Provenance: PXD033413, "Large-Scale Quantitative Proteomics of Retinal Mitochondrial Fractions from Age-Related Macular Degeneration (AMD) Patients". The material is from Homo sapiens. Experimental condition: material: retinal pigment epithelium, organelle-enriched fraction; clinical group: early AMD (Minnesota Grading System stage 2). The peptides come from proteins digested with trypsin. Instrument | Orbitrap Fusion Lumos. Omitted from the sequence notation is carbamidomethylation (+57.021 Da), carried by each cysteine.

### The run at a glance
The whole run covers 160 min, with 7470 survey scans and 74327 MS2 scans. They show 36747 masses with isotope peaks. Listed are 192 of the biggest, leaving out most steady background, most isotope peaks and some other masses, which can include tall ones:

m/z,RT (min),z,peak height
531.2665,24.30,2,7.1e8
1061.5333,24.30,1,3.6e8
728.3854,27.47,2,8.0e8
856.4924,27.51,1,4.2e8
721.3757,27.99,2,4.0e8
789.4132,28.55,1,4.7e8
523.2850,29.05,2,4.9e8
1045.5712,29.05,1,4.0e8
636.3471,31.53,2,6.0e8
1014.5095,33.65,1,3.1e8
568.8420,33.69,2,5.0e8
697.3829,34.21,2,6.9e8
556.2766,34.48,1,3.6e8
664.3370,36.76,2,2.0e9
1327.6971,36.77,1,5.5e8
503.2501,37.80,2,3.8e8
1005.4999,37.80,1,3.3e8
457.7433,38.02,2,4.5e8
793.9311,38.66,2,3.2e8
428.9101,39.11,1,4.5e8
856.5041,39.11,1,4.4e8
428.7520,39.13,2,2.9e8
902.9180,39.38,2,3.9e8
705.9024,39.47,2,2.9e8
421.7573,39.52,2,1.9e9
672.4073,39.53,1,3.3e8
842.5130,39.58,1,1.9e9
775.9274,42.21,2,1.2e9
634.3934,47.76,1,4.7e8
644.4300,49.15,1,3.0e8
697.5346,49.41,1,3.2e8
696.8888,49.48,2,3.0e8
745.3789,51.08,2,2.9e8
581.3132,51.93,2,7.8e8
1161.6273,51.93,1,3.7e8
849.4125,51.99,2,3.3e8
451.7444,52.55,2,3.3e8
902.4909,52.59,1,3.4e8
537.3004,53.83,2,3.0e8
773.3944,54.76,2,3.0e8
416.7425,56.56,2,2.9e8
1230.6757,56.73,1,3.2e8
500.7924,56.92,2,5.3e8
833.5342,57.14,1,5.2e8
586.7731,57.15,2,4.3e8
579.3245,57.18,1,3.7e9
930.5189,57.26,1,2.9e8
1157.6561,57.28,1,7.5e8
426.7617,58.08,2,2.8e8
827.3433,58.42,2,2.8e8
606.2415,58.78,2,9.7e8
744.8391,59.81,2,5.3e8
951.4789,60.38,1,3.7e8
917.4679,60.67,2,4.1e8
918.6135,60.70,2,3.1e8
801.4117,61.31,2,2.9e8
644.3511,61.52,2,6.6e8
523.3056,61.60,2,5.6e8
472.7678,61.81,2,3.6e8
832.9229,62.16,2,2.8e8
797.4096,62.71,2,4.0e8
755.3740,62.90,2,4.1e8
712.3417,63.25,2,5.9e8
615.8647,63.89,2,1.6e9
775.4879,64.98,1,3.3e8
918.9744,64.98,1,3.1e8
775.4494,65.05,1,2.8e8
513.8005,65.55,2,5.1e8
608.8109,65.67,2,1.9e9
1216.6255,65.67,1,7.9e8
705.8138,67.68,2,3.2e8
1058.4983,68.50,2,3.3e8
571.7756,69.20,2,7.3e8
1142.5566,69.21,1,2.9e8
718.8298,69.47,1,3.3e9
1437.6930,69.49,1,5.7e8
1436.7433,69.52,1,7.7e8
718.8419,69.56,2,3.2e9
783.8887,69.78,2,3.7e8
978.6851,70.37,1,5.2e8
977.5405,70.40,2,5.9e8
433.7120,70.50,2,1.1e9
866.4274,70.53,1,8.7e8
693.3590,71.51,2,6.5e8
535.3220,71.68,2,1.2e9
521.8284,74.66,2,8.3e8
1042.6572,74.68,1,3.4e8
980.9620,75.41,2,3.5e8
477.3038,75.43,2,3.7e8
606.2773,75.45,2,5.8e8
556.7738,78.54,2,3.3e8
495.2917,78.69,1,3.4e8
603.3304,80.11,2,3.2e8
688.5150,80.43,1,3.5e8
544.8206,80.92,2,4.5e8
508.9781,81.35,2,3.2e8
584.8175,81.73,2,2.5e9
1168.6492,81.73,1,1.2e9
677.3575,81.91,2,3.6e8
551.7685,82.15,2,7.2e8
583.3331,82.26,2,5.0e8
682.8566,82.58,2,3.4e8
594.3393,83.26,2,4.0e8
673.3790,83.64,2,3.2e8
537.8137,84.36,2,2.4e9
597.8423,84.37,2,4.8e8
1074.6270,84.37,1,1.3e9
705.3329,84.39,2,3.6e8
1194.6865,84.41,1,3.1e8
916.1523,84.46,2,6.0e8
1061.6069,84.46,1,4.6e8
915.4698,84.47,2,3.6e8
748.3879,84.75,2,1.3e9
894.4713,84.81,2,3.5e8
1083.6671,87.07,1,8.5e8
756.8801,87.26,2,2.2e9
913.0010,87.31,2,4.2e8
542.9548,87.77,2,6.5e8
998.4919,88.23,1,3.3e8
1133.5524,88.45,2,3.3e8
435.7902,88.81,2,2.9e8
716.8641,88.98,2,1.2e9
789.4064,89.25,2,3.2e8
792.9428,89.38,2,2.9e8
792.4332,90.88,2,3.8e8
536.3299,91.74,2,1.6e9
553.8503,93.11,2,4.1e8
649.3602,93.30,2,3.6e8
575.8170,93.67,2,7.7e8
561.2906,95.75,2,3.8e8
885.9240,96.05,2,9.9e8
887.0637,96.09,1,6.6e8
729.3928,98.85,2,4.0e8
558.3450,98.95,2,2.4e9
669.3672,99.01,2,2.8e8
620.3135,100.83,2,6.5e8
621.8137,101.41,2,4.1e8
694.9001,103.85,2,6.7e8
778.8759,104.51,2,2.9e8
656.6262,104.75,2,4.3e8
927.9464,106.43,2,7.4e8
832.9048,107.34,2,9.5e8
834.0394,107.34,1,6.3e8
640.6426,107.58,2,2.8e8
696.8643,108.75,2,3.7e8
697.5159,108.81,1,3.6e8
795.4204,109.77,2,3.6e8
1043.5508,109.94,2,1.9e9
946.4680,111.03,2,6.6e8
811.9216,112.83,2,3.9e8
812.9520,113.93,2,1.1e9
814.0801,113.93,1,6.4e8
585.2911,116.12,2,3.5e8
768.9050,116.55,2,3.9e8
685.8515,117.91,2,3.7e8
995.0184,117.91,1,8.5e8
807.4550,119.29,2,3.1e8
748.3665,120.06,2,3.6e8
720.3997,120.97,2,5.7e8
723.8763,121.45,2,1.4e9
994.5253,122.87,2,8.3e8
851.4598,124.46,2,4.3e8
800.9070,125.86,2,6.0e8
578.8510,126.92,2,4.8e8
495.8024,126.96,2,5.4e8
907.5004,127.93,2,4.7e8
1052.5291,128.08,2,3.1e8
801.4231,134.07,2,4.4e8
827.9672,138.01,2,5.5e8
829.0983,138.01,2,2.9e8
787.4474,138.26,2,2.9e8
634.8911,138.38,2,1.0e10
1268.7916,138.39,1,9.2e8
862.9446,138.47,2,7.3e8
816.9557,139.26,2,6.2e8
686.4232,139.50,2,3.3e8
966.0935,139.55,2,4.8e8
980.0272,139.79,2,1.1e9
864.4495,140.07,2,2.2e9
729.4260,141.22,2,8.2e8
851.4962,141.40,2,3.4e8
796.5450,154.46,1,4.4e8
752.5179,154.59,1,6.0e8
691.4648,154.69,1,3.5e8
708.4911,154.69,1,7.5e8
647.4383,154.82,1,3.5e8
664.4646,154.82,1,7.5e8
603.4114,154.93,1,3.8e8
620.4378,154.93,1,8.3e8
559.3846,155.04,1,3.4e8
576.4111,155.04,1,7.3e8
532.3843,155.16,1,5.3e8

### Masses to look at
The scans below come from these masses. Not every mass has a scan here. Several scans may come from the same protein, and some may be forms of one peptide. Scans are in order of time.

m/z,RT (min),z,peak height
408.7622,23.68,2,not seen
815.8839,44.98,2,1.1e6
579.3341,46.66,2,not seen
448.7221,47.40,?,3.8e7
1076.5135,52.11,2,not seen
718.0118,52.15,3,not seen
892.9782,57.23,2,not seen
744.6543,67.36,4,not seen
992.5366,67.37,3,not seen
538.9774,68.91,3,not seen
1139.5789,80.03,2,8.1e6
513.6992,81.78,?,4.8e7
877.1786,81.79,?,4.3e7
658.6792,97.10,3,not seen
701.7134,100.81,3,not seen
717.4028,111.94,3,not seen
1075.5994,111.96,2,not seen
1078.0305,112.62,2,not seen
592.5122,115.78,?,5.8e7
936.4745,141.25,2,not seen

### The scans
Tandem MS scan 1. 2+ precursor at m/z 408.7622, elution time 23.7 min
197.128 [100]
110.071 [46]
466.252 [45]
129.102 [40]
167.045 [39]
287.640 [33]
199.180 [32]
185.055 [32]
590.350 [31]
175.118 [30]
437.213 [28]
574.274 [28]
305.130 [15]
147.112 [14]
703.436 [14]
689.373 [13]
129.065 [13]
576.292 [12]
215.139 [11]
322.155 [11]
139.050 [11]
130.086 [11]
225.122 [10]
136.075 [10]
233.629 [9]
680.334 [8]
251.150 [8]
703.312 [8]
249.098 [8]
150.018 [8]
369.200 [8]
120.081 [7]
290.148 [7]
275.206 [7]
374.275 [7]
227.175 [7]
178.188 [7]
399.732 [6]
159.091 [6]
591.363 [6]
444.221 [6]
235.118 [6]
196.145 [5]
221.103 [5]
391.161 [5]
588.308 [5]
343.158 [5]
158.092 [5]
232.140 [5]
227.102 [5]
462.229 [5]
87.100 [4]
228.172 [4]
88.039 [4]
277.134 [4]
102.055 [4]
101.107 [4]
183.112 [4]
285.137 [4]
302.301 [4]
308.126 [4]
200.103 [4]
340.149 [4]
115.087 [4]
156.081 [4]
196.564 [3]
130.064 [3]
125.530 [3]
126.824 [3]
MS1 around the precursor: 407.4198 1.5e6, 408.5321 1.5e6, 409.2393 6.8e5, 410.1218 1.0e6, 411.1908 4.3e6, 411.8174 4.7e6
Peak identities: imm(K) (101.107), imm(E) (102.055), y1-H2O (129.102), y1-NH3 (130.086), y1 (147.112), a2 (199.180), b2 (227.175), y2 (275.206), y3 (374.275), y5 (590.350), y6 (703.436)
Peptide call: LLSEVKK
Match confidence: leaning, 70%
From: Beta-centractin (ACTR1B, P42025) (or a close relative), if the peptide is right

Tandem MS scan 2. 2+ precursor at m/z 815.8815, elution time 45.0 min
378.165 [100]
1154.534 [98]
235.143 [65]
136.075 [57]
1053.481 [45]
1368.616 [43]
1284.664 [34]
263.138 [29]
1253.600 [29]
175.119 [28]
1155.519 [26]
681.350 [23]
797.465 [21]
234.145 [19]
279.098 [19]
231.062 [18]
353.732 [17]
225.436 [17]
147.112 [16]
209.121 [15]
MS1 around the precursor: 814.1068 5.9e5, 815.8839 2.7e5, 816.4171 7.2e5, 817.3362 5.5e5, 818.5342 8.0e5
Peak identities: imm(Y) (136.075), y1 (147.112), a2 (235.143), b2 (263.138), int. YD (279.098), b3 (378.165), y6 (681.350), y9 (1053.481), y10 (1154.534), y11 (1253.600), y12 (1368.616)
Peptide call: VYDVTDQESYANVK
Match confidence: fairly confident, 90%
From: Ras-related protein Rab-1B (RAB1B, Q9H0U4) (or a close relative)

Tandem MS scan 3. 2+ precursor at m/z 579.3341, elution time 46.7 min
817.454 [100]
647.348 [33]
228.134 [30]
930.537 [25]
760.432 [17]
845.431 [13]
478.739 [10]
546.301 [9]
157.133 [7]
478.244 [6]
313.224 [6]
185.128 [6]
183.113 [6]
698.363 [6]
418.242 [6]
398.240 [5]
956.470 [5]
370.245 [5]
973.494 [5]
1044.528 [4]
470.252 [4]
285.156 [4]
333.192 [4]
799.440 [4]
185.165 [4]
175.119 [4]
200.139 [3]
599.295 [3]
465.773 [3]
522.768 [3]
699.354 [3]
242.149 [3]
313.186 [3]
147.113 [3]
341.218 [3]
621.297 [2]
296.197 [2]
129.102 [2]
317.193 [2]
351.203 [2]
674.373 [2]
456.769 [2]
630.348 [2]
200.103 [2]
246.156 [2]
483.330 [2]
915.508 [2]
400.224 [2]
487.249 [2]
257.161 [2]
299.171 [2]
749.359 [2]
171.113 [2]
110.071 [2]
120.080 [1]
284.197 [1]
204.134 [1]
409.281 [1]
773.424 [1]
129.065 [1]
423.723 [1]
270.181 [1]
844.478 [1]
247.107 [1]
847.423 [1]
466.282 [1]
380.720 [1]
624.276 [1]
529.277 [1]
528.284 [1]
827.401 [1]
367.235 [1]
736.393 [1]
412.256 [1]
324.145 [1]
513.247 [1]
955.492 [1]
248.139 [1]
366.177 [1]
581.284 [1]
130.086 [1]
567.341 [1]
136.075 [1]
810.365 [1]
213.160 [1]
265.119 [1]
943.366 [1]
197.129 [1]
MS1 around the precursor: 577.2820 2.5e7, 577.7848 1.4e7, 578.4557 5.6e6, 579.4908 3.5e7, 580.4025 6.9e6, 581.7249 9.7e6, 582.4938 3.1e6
Peak identities: b2 (129.065), int. IG (171.113), y1 (175.119), int. VI-CO (185.165), a3 (200.139), int. VI (213.160), b3 (228.134), y2 (246.156), int. GVI (270.181), int. IGL (284.197), a4 (313.224), y3 (317.193), b4 (341.218), a5 (370.245), y7 2+ (380.720), b5 (398.240), y4 (418.242), y9-H2O 2+ (456.769), y9 2+ (465.773), y5-NH3 (529.277), y5 (546.301), y6 (647.348), y7 (760.432), y8-H2O (799.440), y8 (817.454), y9 (930.537)
Peptide call: AGVIGLTQTAAR
Match confidence: confident, 99%
From: (3R)-3-hydroxyacyl-CoA dehydrogenase (HSD17B8, Q92506)
Probable co-eluting peptide: LAQFVEHWK (2+), giving y1 (147.113), b2 (185.128), b3 (313.186), y2 (333.192), y3 (470.252), y4 (599.295), y5 (698.363), y6 (845.431), y7 (973.494), y8 (1044.528)

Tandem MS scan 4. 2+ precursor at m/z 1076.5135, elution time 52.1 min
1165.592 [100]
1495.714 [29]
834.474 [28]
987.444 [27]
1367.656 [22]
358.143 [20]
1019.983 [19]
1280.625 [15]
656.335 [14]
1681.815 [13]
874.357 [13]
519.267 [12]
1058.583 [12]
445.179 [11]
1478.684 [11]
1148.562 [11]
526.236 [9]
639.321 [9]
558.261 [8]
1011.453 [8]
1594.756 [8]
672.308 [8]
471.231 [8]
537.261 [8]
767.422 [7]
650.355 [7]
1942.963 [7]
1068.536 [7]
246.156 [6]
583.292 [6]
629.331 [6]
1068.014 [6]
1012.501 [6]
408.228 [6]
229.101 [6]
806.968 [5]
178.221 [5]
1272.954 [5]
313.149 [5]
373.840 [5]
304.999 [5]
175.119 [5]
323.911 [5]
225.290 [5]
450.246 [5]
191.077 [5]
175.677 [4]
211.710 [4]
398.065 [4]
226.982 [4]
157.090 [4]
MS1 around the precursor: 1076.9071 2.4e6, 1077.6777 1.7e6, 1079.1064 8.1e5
Peak identities: y1 (175.119), int. PM (229.101), y2 (246.156), int. PME (358.143), int. PMES (445.179), b4 (471.231), y4 (519.267), b5 (558.261), y10 2+ (583.292), b6-H2O (639.321), y5 (656.335), int. PMESVQ (672.308), b9 (987.444), y18-NH3 2+ (1011.453), y18 2+ (1019.983), p-NH3 2+ (1068.014), y9 (1068.536), y10-NH3 (1148.562), y10 (1165.592), y11 (1280.625), y12 (1367.656), b14-H2O (1478.684), y13 (1495.714), y14 (1594.756), y15 (1681.815)
Peptide call: IPMESVQSDPQNGIHCIAR
Match confidence: confident, 99%
From: Electrogenic sodium bicarbonate cotransporter 4 (SLC4A5, Q9BY07)

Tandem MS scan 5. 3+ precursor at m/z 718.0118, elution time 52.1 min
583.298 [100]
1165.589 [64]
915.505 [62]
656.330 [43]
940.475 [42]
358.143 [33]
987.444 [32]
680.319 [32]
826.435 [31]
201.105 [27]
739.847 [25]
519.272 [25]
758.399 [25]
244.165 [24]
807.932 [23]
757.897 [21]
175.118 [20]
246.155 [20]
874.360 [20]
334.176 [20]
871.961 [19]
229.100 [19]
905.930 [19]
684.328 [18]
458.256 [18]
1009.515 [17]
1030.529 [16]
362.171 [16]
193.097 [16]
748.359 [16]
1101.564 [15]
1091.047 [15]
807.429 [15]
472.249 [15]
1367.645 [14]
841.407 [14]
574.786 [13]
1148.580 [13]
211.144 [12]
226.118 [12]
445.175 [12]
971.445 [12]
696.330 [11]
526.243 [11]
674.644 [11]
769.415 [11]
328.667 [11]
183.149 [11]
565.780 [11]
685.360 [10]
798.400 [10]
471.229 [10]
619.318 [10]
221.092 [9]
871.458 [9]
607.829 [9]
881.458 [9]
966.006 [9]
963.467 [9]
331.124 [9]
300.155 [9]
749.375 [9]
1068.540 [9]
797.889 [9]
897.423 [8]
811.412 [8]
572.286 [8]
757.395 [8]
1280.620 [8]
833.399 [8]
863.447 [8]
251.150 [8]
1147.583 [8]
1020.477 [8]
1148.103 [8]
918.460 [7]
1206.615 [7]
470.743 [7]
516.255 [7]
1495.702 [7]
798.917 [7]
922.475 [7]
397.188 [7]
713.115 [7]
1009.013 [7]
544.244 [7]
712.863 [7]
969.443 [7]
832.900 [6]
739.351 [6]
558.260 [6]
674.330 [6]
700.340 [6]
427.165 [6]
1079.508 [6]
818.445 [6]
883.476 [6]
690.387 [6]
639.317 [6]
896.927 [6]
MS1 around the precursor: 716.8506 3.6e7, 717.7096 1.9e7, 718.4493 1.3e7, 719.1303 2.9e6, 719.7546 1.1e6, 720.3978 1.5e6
Same neutral mass as scan 4, in a different charge state and at about the same time. Shared peaks include scan 4's y4, y5, y9, y10, y10 2+, y11, y12 and y13.
Peak identities: y1 (175.118), a2 (183.149), int. PM-CO (201.105), b2 (211.144), int. PQ (226.118), int. PM (229.100), y2 (246.155), int. IH (251.150), y5 2+ (328.667), int. QSD (331.124), int. PME (358.143), int. PMES (445.175), y8 2+ (470.743), b4 (471.229), y4 (519.272), int. PMESV (544.244), b5 (558.260), y10-NH3 2+ (574.786), y10 2+ (583.298), b6-H2O (639.317), y5 (656.330), y18 3+ (680.319), y12 2+ (684.328), y13-H2O 2+ (739.351), y13-NH3 2+ (739.847), y13 2+ (748.359), y6 (769.415), y14 2+ (797.889), y7 (826.435), y15-NH3 2+ (832.900), y15-NH3 2+ M+1 (833.399), y15 2+ (841.407), y16-H2O 2+ (896.927), y16-NH3 2+ (897.423), y16 2+ (905.930), y8 (940.475), b9-H2O (969.443), y17 2+ (971.445), b9 (987.444), y9 (1068.540), y10 (1165.589), y11 (1280.620), y12 (1367.645), y13 (1495.702)
Peptide call: IPMESVQSDPQNGIHCIAR
Match confidence: confident, 99%
From: Electrogenic sodium bicarbonate cotransporter 4 (SLC4A5, Q9BY07)

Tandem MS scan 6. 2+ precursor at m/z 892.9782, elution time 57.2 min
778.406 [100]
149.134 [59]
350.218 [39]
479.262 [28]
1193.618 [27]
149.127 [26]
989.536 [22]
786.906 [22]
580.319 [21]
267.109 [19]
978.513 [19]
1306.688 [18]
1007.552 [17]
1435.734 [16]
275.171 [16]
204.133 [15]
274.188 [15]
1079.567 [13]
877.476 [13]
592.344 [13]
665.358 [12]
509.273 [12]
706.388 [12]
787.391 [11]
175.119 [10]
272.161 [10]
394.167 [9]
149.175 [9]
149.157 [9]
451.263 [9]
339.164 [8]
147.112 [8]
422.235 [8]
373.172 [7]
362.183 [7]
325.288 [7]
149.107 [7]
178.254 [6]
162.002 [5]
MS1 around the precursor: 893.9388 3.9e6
Peak identities: y1 (147.112), y2 (204.133), int. HE (267.109), y3 (275.171), b3 (350.218), y4 (422.235), a4 (451.263), b4 (479.262), y5 (509.273), y6 (580.319), b5 (592.344), b6 (706.388), y8 (778.406), y15 2+ (786.906), y9 (877.476), y10 (978.513), b9-H2O (989.536), b9 (1007.552), y11 (1079.567), y12 (1193.618), y13 (1306.688), y14 (1435.734)
Peptide call: IVHELNTTVPTASFAGK
Match confidence: confident, 99%
From: Protein MIX23 (MIX23, Q4VC31)

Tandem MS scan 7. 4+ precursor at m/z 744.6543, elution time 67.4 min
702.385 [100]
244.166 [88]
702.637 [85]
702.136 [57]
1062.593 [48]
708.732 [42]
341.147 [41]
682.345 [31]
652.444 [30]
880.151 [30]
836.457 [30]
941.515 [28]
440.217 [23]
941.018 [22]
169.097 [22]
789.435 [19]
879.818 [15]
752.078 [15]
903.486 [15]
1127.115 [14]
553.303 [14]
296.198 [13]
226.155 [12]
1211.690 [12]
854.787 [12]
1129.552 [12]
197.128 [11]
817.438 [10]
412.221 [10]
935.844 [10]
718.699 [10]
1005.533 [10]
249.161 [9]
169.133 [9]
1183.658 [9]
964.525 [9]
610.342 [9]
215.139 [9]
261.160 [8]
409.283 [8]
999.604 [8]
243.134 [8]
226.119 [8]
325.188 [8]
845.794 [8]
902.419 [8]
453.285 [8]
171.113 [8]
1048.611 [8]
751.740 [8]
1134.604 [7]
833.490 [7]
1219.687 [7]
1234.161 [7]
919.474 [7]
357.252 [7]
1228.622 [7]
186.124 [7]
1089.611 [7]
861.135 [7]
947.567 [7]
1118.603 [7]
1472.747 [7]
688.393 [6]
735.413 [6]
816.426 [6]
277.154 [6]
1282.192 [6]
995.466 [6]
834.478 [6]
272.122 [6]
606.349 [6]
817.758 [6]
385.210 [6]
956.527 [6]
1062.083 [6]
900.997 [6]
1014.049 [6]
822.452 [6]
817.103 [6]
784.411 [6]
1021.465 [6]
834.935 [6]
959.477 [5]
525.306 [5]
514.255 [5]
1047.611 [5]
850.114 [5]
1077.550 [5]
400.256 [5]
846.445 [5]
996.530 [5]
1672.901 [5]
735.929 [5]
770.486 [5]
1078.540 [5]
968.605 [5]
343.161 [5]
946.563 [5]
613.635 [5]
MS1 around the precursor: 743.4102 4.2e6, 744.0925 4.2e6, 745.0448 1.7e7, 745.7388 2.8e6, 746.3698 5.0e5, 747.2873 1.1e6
Peak identities: b2 (171.113), int. PAG (226.119), y2-H2O (226.155), y2 (244.166), int. PVV (296.198), int. PVQ (325.188), int. PAGD (341.147), int. AGDV (343.161), y3 (357.252), int. GDVL (385.210), int. PVVI (409.283), int. PAGDV (440.217), int. PVQK (453.285), int. PAGDVL (553.303), y6 (652.444), y27 4+ (702.136), y27 4+ M+1 (702.385), y27 4+ M+2 (702.637), y20 3+ (708.732), y21 3+ (751.740), y21 3+ M+1 (752.078), y22 3+ (789.435), y23 3+ (822.452), y16 2+ (836.457), y25 3+ (879.818), y25 3+ M+1 (880.151), y26 3+ (903.486), y27 3+ (935.844), y18 2+ (964.525), y9 (968.605), y19-NH3 2+ (1005.533), y19 2+ (1014.049), y20 2+ (1062.593), y21-NH3 2+ (1118.603), y21 2+ (1127.115), y22 2+ (1183.658), y24-NH3 2+ (1282.192)
Peptide call: GLPAGDVLEPVQKPHEGPGEMGKPVVIPK
Match confidence: confident, 98%
From: Polypeptide N-acetylgalactosaminyltransferase 1 (GALNT1, Q10472)

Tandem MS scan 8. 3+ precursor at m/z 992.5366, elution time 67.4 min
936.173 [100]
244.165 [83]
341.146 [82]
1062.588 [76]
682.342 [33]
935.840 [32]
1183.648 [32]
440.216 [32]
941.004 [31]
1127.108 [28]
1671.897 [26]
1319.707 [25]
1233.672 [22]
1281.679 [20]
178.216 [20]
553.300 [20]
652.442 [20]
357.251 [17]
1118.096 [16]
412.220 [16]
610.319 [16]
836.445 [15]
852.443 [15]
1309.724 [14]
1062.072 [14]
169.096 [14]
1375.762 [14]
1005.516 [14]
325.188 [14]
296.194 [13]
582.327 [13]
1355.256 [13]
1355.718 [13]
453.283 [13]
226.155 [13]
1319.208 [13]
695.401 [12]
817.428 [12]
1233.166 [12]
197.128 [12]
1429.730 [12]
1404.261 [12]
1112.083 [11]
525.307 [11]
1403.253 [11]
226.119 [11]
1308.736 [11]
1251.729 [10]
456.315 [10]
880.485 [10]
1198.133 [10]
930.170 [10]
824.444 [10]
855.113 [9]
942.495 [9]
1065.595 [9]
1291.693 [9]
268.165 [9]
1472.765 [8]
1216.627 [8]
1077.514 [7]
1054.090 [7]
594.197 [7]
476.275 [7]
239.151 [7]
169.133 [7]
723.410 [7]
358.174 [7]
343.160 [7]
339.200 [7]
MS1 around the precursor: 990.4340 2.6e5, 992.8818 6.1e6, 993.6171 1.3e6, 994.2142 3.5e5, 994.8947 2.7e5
Same neutral mass as scan 7, at another charge and at about the same time. The peaks in common include that scan's y2, y3, y6, y16 2+, y20 2+, y21 2+, y22 2+ and y27 3+.
Peak identities: int. PAG (226.119), y2-H2O (226.155), y2 (244.165), b3 (268.165), int. PVQ (325.188), b4 (339.200), int. PAGD (341.146), int. AGDV (343.160), y3 (357.251), int. PAGDV (440.216), int. PVQK (453.283), y4 (456.315), int. PAGDVL (553.300), a7 (582.327), b7 (610.319), y6 (652.442), b8 (723.410), y16 2+ (836.445), b9 (852.443), y27 3+ (935.840), y27 3+ M+1 (936.173), y20-NH3 2+ (1054.090), y20 2+ (1062.588), y21-H2O 2+ (1118.096), y21 2+ (1127.108), y22 2+ (1183.648), y23 2+ (1233.166), y23 2+ M+1 (1233.672), y12 (1251.729), y24-H2O 2+ (1281.679), y13-NH3 (1291.693), y13 (1308.736), y25 2+ (1319.208), y25 2+ M+1 (1319.707), y27 2+ (1403.253), y16 (1671.897)
Peptide call: GLPAGDVLEPVQKPHEGPGEMGKPVVIPK
Match confidence: confident, 99%
From: Polypeptide N-acetylgalactosaminyltransferase 1 (GALNT1, Q10472)

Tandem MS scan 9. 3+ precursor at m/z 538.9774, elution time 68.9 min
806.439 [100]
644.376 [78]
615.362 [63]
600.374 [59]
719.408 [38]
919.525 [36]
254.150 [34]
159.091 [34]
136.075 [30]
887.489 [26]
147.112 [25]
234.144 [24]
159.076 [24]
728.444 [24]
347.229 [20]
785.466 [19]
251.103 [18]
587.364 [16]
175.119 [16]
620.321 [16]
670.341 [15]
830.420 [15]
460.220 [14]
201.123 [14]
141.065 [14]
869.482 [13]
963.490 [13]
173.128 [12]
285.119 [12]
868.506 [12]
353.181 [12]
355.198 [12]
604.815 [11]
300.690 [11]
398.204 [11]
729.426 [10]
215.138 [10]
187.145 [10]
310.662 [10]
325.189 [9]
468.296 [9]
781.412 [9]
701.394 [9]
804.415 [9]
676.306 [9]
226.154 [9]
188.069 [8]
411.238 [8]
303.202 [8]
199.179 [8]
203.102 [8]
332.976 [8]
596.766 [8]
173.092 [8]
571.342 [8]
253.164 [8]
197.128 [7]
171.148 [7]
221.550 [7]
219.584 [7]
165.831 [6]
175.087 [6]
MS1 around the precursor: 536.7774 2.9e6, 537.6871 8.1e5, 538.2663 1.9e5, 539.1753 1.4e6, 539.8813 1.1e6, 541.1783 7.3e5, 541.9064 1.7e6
Peak identities: y1 (147.112), b3-H2O 2+ (175.119), b2-NH3 (253.164), y6 2+ (300.690), y3 (303.202), int. PSLG (355.198), b4 (468.296), a5 (587.364), y6 (600.374), b5 (615.362), b6 (728.444), y7 (729.426), b7 (785.466), b8-H2O (868.506), b8-NH3 (869.482), y9 (887.489)
Peptide call: IRPTFIGTEPSLGVK
Match confidence: confident, 99%
From: Branched-chain-amino-acid aminotransferase, cytosolic (BCAT1, P54687)

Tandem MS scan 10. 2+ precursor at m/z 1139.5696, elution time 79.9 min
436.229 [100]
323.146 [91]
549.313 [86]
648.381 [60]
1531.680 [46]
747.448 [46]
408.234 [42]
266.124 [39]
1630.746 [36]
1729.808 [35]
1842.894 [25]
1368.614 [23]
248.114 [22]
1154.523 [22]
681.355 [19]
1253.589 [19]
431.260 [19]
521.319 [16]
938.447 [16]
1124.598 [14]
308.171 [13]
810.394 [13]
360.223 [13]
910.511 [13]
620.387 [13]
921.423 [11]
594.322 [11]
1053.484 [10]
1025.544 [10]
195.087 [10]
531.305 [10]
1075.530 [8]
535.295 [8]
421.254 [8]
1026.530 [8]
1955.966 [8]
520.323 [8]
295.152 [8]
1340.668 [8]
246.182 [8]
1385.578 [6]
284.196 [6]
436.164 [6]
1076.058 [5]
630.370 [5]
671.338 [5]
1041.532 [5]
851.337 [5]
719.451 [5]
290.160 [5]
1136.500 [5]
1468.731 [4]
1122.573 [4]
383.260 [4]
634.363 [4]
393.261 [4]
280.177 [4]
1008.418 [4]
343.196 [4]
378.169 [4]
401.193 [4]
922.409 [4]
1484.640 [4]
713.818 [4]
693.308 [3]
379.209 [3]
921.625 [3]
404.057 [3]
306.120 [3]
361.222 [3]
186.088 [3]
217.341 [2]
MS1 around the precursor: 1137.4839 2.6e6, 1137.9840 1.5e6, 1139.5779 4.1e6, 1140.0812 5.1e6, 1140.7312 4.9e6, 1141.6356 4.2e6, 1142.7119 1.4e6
Compared with scan 2, the neutral mass is about 647.38 Da heavier. Shared peaks include that scan's y6, y9, y10, y11 and y12. Moved by the same mass: scan 2's b2 to 910.511 (b9 here), b3 to 1025.544 (b10 here).
Peak identities: int. AN (186.088), int. HG (195.087), y2 (246.182), b3-H2O (248.114), b3 (266.124), int. GII (284.196), a4 (295.152), int. HGI (308.171), b4 (323.146), y3-NH3 (343.196), y3 (360.223), int. AHGI (379.209), int. GIIV (383.260), a5 (408.234), int. HGII (421.254), y4 (431.260), b5 (436.229), a6 (521.319), b6-H2O (531.305), b6 (549.313), y5 (594.322), a7 (620.387), b7-H2O (630.370), b7 (648.381), y6 (681.355), a8 (719.451), b8 (747.448), y7 (810.394), b9 (910.511), y8-NH3 (921.423), y8 (938.447), b10 (1025.544), y9 (1053.484), y19 2+ (1075.530), b11 (1124.598), y10-H2O (1136.500), y10 (1154.523), y11 (1253.589), b13 (1340.668), y12 (1368.614), b14 (1468.731), y13 (1531.680), y14 (1630.746), y15 (1729.808), y16 (1842.894), y17 (1955.966)
Peptide call: GAHGIIVVYDVTDQESYANVK
Match confidence: confident, 99%
From: Ras-related protein Rab-1B (RAB1B, Q9H0U4)

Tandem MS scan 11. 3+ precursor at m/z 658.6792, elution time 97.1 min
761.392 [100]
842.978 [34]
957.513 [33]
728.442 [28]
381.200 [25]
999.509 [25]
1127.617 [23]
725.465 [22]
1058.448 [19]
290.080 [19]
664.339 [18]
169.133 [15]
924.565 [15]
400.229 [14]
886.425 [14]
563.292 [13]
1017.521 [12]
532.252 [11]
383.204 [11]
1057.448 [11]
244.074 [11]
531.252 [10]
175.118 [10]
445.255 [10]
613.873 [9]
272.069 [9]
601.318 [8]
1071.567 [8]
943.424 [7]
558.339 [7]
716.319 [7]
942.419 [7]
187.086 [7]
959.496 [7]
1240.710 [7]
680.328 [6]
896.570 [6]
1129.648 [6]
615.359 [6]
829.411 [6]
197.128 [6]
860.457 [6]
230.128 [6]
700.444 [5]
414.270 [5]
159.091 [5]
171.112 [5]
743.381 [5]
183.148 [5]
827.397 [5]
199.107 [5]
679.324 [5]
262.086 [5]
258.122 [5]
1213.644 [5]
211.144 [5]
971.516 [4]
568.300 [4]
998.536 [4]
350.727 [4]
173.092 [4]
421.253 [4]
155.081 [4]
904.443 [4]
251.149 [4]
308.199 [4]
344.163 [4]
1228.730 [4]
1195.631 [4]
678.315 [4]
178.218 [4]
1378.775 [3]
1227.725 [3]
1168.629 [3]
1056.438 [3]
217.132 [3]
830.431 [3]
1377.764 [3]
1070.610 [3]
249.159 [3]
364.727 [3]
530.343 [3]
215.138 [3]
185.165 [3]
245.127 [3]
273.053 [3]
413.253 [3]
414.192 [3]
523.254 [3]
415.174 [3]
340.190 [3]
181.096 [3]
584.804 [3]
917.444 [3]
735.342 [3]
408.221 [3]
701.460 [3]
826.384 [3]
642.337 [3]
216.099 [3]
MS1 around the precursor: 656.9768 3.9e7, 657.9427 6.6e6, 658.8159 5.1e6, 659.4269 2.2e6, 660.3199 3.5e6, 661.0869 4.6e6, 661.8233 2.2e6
Peak identities: int. PV-CO (169.133), int. IG (171.112), y1 (175.118), int. PT-H2O (181.096), int. PI-CO (183.148), int. PV (197.128), int. PT (199.107), int. PI (211.144), int. IH (251.149), a2 (262.086), b2-H2O (272.069), b2 (290.080), int. PPI (308.199), y6 2+ (381.200), y3-NH3 (383.204), y3 (400.229), int. IHIG (421.253), int. PPIH (445.255), int. PPIHI (558.339), y4 (563.292), int. PPIHIG (615.359), y5 (664.339), b6-H2O (716.319), y6-H2O (743.381), y6 (761.392), y15 2+ (842.978), y7 (860.457), b8-H2O (886.425), y8 (957.513), b9-H2O (999.509), b9 (1017.521), y10 (1127.617), b11-H2O (1195.631), b11 (1213.644), y11 (1240.710), y12 (1377.764), y12 M+1 (1378.775)
Peptide call: ECPPIHIGLPVPTYPQR
Match confidence: confident, 99%
From: Electrogenic sodium bicarbonate cotransporter 4 (SLC4A5, Q9BY07)

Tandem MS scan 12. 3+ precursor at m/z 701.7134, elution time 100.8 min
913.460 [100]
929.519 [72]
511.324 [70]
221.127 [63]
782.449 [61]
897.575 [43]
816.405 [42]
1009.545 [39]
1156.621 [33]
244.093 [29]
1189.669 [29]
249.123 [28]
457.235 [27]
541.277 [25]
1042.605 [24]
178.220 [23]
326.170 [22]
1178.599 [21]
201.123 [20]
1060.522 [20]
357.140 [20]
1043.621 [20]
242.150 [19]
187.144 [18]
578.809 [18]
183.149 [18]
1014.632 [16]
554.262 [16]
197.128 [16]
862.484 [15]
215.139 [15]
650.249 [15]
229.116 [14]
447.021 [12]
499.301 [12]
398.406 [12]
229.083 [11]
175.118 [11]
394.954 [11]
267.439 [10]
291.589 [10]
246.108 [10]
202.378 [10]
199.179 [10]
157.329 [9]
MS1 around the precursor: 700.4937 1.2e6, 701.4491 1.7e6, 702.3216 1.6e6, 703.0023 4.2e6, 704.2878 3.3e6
Peak identities: none
Peptide call: unassigned
Seems to contain ions of: RTVAAPSVFIFPPSDEQLK (3+), giving b5 (499.301), b8 (782.449), y7 (816.405), y8 (913.460), b9 (929.519), b10 (1042.605), b11 (1189.669)

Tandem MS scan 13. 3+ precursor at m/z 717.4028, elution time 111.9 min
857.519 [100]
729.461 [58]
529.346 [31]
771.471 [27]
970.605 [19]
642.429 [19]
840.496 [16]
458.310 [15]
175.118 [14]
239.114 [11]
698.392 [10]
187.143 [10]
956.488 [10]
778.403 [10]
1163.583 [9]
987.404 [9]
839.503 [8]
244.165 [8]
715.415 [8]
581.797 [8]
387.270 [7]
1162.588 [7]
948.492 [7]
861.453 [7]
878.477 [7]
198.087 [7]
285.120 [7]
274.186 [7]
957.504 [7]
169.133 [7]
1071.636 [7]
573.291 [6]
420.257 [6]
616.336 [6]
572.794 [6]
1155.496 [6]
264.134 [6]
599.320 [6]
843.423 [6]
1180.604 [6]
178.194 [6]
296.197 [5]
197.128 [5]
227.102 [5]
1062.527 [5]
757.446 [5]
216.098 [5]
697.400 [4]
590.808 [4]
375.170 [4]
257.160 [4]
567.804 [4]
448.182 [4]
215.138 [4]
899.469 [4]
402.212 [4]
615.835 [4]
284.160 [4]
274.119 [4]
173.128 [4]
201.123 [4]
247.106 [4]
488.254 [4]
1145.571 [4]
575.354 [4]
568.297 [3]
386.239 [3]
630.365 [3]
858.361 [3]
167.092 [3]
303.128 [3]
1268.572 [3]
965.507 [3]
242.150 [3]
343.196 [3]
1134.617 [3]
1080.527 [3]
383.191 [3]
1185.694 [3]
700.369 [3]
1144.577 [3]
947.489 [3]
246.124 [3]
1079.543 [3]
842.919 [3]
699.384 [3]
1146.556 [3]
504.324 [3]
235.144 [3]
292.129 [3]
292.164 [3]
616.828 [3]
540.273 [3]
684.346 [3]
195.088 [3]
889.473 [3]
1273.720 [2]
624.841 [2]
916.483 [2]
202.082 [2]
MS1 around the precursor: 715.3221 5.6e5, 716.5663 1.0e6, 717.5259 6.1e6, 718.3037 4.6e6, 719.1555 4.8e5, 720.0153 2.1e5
Peak identities: int. PV-CO (169.133), int. SL-CO (173.128), y1 (175.118), int. TI-CO (187.143), int. PV (197.128), int. NT-H2O (198.087), int. SL (201.123), int. SN (202.082), int. TI (215.138), int. NT (216.098), int. IQ (242.150), y2-NH3 (257.160), a2 (264.134), b2-H2O (274.119), y2 (274.186), int. SNT-H2O (285.120), b2 (292.129), int. YK (292.164), int. PVV (296.197), int. SNT (303.128), int. TIQ (343.196), y3 (387.270), b3-H2O (402.212), y8-H2O 2+ (420.257), y4 (458.310), y5 (529.346), b9 2+ (540.273), b10-H2O 2+ (581.797), b10 2+ (590.808), b5-NH3 (599.320), b5 (616.336), y6 (642.429), b6-H2O (697.400), b6-NH3 (698.392), b6 (715.415), y7 (729.461), y8-H2O (839.503), y8-NH3 (840.496), y8 (857.519), b7-NH3 (861.453), b7 (878.477), b8-H2O (947.489), b8-NH3 (948.492), b8 (965.507), y9 (970.605), b9-NH3 (1062.527), b9 (1079.543), b10-H2O (1162.588), b10-NH3 (1163.583), b10 (1180.604), y11 (1185.694)
Peptide call: QYKPVVYSNTIQSLAAIVR
Match confidence: confident, 99%
From: Guanine nucleotide-binding protein G(o) subunit alpha (GNAO1, P09471)
Probable co-eluting peptide: VEHESFEEPALIPVTLSVR (3+), giving y5 (575.354), y7 (771.471), b7 (858.361), b8 (987.404), b10 (1155.496), b11 (1268.572)

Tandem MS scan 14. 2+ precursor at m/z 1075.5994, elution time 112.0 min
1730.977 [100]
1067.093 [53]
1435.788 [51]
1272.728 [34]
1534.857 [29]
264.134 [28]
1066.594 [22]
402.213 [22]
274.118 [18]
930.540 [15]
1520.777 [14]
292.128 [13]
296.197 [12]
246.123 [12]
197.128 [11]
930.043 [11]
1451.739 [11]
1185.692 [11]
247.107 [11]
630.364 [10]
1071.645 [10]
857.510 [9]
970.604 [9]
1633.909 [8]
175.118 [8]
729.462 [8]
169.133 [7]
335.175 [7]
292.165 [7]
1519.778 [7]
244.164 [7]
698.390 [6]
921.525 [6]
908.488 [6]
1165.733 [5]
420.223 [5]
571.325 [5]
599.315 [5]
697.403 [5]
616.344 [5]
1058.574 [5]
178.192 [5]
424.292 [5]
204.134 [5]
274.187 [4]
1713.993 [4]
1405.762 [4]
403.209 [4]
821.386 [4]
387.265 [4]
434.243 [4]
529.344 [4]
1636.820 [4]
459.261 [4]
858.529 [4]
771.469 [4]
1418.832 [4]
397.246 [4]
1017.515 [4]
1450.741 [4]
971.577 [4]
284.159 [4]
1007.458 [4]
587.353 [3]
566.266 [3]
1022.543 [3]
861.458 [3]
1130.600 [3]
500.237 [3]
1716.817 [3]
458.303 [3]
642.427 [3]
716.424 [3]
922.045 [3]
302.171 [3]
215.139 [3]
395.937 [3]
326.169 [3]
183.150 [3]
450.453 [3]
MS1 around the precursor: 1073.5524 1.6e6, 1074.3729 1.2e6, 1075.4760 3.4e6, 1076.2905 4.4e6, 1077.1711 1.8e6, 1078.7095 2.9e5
Same neutral mass as scan 13, at another charge and at about the same time. Shared peaks include that scan's y3, y4, y5, y6, y7, y8, y9 and y11.
Peak identities: int. PV-CO (169.133), y1 (175.118), int. PV (197.128), int. TI (215.139), a2 (264.134), b2-H2O (274.118), y2 (274.187), b2 (292.128), int. YK (292.165), int. PVV (296.197), y3 (387.265), b3-H2O (402.213), b3 (420.223), int. KPVV (424.292), y4 (458.303), int. PVVY (459.261), y5 (529.344), b5-NH3 (599.315), b5 (616.344), y6 (642.427), b6-H2O (697.403), b6-NH3 (698.390), y7 (729.462), y8 (857.510), b7-NH3 (861.458), y17-NH3 2+ (921.525), y17 2+ (930.043), y17 2+ M+1 (930.540), y9 (970.604), p-H2O 2+ (1066.594), p-NH3 2+ (1067.093), y10 (1071.645), y11 (1185.692), y12 (1272.728), y13 (1435.788), y14 (1534.857), y15 (1633.909), y16 (1730.977)
Peptide call: QYKPVVYSNTIQSLAAIVR
Match confidence: confident, 99%
From: Guanine nucleotide-binding protein G(o) subunit alpha (GNAO1, P09471)

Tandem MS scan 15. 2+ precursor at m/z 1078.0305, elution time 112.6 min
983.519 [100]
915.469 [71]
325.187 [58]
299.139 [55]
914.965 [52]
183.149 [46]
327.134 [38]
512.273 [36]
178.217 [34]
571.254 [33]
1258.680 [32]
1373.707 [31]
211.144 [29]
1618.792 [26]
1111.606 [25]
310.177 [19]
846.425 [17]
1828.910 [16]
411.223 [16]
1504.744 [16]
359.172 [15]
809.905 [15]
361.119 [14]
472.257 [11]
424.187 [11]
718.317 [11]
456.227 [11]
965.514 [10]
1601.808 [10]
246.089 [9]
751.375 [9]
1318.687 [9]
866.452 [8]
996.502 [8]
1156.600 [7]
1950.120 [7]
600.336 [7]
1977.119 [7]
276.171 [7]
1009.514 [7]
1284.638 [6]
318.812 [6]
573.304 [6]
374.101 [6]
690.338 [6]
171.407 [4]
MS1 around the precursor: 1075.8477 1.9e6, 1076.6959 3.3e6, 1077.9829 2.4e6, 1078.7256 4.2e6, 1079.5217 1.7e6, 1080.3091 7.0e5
Peak identities: int. PI-CO (183.149), int. PI (211.144), int. NM (246.089), int. FK (276.171), a2 (299.139), y2 (310.177), int. PIN (325.187), b2 (327.134), int. INM (359.172), int. NMD (361.119), y3 (411.223), b3 (424.187), int. PINM (456.227), int. PNFI (472.257), y4 (512.273), int. PINMD (571.254), int. PNFIT (573.304), y13 2+ (809.905), y14 2+ (866.452), y15 2+ (914.965), y15 2+ M+1 (915.469), y8-H2O (965.514), y8 (983.519), y16 2+ (996.502), y9 (1111.606), y10 (1258.680), y11 (1373.707), y12 (1504.744), y13 (1618.792), y15 (1828.910)
Peptide call: YYPINMDFKPNFITTYK
Match confidence: confident, 99%
From: Electrogenic sodium bicarbonate cotransporter 4 (SLC4A5, Q9BY07)

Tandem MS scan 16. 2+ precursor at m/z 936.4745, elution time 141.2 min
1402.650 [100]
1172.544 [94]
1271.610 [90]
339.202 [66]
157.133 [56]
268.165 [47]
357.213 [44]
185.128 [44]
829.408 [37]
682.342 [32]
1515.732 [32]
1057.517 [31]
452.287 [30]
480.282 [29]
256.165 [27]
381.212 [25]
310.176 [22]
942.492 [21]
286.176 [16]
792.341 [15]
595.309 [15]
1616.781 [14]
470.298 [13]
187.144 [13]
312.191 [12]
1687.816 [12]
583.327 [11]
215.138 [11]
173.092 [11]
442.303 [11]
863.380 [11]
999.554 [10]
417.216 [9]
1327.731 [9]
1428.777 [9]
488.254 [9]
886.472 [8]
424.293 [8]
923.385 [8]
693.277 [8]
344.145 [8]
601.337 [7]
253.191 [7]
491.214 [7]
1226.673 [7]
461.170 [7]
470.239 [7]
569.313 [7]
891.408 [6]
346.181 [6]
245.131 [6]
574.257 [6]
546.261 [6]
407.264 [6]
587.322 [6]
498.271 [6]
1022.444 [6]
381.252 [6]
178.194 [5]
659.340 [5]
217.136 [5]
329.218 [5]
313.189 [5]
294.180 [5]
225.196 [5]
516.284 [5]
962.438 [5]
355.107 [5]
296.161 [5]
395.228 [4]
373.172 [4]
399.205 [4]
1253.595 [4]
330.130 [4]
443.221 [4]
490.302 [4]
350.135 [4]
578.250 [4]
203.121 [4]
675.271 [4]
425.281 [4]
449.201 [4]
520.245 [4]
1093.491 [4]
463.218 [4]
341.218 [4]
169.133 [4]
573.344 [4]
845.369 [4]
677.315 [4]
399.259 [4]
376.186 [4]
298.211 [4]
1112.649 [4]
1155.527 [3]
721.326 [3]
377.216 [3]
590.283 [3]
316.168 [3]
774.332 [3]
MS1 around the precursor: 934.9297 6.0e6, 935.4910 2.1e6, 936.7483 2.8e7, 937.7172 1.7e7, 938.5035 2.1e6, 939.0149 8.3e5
Peak identities: a2 (157.133), int. AT (173.092), b2 (185.128), int. TL-CO (187.144), int. TL (215.138), int. LM-CO (217.136), int. LM (245.131), b3 (256.165), int. IAT-H2O (268.165), int. IAT (286.176), y2 (310.176), a4 (329.218), int. VDD (330.130), b4-H2O (339.202), int. DDL (344.145), int. FSD (350.135), b4 (357.213), int. SDVA (373.172), int. DLF (376.186), y3 (381.212), int. IATL (399.259), int. ATLM (417.216), a5 (442.303), int. FSDV (449.201), b5-H2O (452.287), int. MVDD (461.170), int. DLFS (463.218), b5 (470.298), y4 (480.282), int. DDLF (491.214), a6 (573.344), b6-H2O (583.327), y5 (595.309), b6 (601.337), y6 (682.342), y7 (829.408), y8 (942.492), y9 (1057.517), y10-NH3 (1155.527), y10 (1172.544), y11-H2O (1253.595), y11 (1271.610), y12 (1402.650), y13 (1515.732), y14 (1616.781), y15 (1687.816)
Peptide call: AIATLMVDDLFSDVAYK
Match confidence: confident, 99%
From: Electrogenic sodium bicarbonate cotransporter 4 (SLC4A5, Q9BY07)
Probable co-eluting peptide: FSPLTTNLINLLAENGR (2+), giving y3 (346.181), y5 (546.261), y8 (886.472), y9 (999.554), y12 (1327.731), y13 (1428.777)

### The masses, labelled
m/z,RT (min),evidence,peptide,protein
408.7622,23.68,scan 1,LLSEVKK (uncertain),"ACTR1B (or a close relative), if the peptide is right"
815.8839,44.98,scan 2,VYDVTDQESYANVK,RAB1B (or a close relative)
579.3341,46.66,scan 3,AGVIGLTQTAAR,HSD17B8
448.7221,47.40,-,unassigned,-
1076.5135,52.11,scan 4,IPMESVQSDPQNGIHCIAR,SLC4A5
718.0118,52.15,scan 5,IPMESVQSDPQNGIHCIAR,SLC4A5
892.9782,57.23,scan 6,IVHELNTTVPTASFAGK,MIX23
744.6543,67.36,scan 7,GLPAGDVLEPVQKPHEGPGEMGKPVVIPK,GALNT1
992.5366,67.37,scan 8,GLPAGDVLEPVQKPHEGPGEMGKPVVIPK,GALNT1
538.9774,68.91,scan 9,IRPTFIGTEPSLGVK,BCAT1
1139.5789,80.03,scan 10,GAHGIIVVYDVTDQESYANVK,RAB1B
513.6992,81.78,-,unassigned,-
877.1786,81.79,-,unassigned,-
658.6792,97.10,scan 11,ECPPIHIGLPVPTYPQR,SLC4A5
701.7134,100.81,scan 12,unassigned,-
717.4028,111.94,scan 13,QYKPVVYSNTIQSLAAIVR,GNAO1
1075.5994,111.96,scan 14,QYKPVVYSNTIQSLAAIVR,GNAO1
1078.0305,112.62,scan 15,YYPINMDFKPNFITTYK,SLC4A5
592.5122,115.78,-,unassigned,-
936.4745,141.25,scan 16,AIATLMVDDLFSDVAYK,SLC4A5

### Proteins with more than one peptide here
- Scans 2 and 10: 2 peptides of Ras-related protein Rab-1B (RAB1B, Q9H0U4). These scans cover residues 80-100 of its 201 residues. 1 of the peptides could also come from a close relative.
- Scans 4, 5, 11, 15 and 16: 4 peptides of Electrogenic sodium bicarbonate cotransporter 4 (SLC4A5, Q9BY07). These scans cover residues 27-43, 363-379, 662-678 and 1109-1127 of its 1137 residues.